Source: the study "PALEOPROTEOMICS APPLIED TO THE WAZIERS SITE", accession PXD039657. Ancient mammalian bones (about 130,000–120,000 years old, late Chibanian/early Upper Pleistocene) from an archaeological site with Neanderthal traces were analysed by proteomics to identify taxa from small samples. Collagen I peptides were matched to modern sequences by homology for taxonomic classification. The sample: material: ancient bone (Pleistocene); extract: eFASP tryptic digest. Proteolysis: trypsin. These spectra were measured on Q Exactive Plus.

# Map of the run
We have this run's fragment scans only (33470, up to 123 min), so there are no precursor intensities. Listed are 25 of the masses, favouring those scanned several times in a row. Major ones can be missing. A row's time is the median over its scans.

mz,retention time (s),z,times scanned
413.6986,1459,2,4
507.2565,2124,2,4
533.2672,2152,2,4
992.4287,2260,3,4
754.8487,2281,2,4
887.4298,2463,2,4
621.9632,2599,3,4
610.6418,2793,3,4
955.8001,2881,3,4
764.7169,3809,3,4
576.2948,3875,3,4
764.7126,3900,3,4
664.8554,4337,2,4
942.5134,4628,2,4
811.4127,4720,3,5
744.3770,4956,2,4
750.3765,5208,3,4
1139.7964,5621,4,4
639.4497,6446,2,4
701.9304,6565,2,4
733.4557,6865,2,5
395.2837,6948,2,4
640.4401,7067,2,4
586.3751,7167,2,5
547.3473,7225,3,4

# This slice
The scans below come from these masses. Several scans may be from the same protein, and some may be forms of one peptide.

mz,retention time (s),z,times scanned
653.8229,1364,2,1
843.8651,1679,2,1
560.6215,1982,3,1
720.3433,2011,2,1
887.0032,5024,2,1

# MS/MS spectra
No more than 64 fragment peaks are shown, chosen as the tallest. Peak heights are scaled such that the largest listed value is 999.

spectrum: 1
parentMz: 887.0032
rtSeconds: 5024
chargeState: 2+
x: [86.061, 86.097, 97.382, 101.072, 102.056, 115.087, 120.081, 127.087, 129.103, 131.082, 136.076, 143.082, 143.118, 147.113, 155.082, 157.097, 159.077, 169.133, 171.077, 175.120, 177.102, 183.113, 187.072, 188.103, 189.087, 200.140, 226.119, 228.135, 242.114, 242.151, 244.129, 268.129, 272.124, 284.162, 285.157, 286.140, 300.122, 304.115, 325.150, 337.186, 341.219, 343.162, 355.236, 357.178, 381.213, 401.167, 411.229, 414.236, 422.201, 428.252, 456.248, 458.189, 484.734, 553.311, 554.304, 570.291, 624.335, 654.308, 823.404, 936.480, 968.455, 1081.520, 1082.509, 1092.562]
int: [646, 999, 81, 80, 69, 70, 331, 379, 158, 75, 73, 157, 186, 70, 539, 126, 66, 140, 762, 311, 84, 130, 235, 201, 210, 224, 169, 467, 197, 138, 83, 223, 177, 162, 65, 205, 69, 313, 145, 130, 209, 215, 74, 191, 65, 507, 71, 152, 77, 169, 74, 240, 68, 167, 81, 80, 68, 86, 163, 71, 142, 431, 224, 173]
Assignments: immonium L/I 86.097; immonium F 120.081; b3 341.219; y10 1092.562; y1-18 129.103; b2 242.151; a1 101.072; y8 936.480; y1 147.113; immonium E 102.056; y3 381.213
Putative IDs:
1. QIVLQVGVLNEAQFSK (tentative)
Source protein: Uncharacterized protein (Dsc1, A0A8C0ZME4, Castor canadensis), if the peptide is right

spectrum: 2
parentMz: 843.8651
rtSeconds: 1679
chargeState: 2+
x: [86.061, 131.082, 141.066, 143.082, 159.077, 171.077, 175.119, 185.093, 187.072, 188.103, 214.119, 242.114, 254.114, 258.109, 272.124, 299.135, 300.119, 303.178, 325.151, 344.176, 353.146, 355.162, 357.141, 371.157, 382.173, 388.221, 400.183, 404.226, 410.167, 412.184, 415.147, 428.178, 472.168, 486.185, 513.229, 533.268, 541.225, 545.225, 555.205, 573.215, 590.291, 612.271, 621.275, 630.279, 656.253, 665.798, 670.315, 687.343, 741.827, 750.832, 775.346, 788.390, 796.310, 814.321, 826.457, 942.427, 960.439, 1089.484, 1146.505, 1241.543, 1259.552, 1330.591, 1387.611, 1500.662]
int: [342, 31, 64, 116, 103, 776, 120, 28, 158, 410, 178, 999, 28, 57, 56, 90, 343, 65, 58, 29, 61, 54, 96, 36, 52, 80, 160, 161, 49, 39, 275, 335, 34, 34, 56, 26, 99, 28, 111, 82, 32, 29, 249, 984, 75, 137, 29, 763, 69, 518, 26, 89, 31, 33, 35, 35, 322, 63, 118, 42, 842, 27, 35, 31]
Assignments: int P(ox)GA 242.114; y13(2+) 630.279; y13 1259.552; int P(ox)G 171.077; y16(2+) 750.832; b3 300.119; b5 428.178; y10 960.439; y13-18(2+) 621.275; a5 400.183; b2 187.072; y14(2+) 665.798; y1 175.119; y12 1146.505; int P(ox)G-28 143.082; a2 159.077; b6 541.225; b4 357.141; int P(ox)GQ 299.135; y16-18(2+) 741.827; y3 303.178; y11 1089.484; a3 272.124; a6 513.229; int P(ox)GAP(ox) 355.162; b5-18 410.167; y13-18 1241.543; int P(ox)GAP(ox)G 412.184; int EP(ox)GA 371.157; y15 1387.611; y10-18 942.427; y16 1500.662; y7-18 670.315; int AP(ox) 185.093; y14 1330.591
Putative IDs:
1. GEP(ox)GAP(ox)GENGTP(ox)GQSGAR (tentative)
Source protein: Collagen alpha-2(I) chain (Col1a2, A0A8B7UHI7, Castor canadensis), if the peptide is right

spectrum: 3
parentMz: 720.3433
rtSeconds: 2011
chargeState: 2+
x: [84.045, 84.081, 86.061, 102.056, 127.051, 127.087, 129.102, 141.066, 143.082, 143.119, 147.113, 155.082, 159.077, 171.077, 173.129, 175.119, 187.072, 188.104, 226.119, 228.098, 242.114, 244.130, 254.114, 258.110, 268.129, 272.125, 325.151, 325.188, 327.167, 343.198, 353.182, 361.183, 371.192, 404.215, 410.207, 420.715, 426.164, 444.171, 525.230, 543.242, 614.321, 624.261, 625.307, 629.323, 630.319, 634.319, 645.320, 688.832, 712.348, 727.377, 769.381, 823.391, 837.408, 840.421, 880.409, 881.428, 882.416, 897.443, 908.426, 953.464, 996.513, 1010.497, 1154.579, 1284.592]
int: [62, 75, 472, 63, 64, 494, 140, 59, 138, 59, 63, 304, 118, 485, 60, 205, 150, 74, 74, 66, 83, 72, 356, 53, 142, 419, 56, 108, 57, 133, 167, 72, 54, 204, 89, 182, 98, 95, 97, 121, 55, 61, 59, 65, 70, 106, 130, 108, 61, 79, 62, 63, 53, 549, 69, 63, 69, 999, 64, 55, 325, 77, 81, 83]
Assignments: y9 897.443; y8 840.421; int P(ox)GT 272.125; int P(ox)GT-18 254.114; y10 996.513; y1 175.119; y8(2+) 420.715; int P(ox)GP 268.129; b6 543.242; y13(2+) 634.319; b5-18 426.164; b6-18 525.230; b5 444.171; y12 1154.579; y7 727.377; y3 361.183; immonium E 102.056; y8-17 823.391; immonium E-18 84.045; y13-18(2+) 625.307; y6 614.321; int P(ox)GTV 371.192; a3 258.110
Putative IDs:
1. GDP(ox)GTVGP(ox)P(ox)GPVGER (tentative)
2. GDP(ox)GTVGP(ox)PGP(ox)VGER (doubtful)
3. GDP(ox)GTVGPP(ox)GP(ox)VGER (doubtful)
Source protein: Collagen type V alpha 2 chain (COL5A2, F1N2Y2, Bos taurus), if the peptide is right

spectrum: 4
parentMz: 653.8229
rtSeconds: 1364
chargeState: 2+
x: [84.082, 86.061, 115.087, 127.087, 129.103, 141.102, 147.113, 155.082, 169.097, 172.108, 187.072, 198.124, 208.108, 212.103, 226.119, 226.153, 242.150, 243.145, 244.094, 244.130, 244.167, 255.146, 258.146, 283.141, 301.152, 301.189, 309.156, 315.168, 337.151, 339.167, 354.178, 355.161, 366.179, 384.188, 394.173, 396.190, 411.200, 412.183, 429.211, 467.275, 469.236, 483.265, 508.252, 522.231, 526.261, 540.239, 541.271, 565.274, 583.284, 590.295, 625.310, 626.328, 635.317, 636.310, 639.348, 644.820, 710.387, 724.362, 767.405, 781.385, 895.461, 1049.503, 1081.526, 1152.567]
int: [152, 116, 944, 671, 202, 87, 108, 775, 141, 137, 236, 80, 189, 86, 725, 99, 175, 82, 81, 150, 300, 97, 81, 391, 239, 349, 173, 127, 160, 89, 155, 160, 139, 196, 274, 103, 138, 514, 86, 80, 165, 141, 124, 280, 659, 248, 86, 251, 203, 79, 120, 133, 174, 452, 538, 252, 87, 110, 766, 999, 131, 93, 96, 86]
Assignments: b2 155.082; y9 767.405; b3 226.119; a2 127.087; b5 412.183; b4 283.141; y3 301.189; y2 244.167; b6-18 522.231; b5-18 394.173; parent-18(2+) 644.820; b6 540.239; int GE 187.072; y1-18 129.103; a5 384.188; b3-18 208.108; int PAGE 355.161; immonium K-17 84.082; int PA 169.097; y10 895.461; y14(2+) 625.310; y1 147.113; a4 255.146; y12 1081.526; int SPGP 339.167; int PA-28 141.102; y8 710.387; y13 1152.567; y12(2+) 541.271; a3 198.124
Putative IDs:
1. GPAGEQGSPGPAGPK (leaning)

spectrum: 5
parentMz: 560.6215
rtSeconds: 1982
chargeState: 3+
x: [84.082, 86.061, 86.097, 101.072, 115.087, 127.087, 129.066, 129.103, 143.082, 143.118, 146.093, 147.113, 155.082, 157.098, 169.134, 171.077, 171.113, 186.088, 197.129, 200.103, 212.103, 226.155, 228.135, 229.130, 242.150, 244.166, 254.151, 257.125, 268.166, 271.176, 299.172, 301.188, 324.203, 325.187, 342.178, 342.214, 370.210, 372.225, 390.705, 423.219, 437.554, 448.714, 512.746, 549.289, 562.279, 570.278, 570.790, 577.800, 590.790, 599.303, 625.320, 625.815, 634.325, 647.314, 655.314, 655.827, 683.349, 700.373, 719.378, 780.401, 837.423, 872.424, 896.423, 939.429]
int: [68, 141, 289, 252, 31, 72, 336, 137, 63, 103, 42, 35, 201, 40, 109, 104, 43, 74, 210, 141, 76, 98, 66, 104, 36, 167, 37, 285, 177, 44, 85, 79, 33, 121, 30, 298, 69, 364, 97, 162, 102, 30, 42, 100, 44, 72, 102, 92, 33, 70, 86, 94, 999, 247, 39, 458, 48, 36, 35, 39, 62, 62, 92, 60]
Assignments: nothing assigned
Putative IDs: unknown

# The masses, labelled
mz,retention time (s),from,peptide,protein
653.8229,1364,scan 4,GPAGEQGSPGPAGPK (uncertain),-
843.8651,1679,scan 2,GEP(ox)GAP(ox)GENGTP(ox)GQSGAR (only a guess),"Col1a2, if the peptide is right"
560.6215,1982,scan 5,unassigned,-
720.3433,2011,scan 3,GDP(ox)GTVGP(ox)P(ox)GPVGER (uncertain),"COL5A2, if the peptide is right"
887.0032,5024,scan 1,QIVLQVGVLNEAQFSK (only a guess),"Dsc1, if the peptide is right"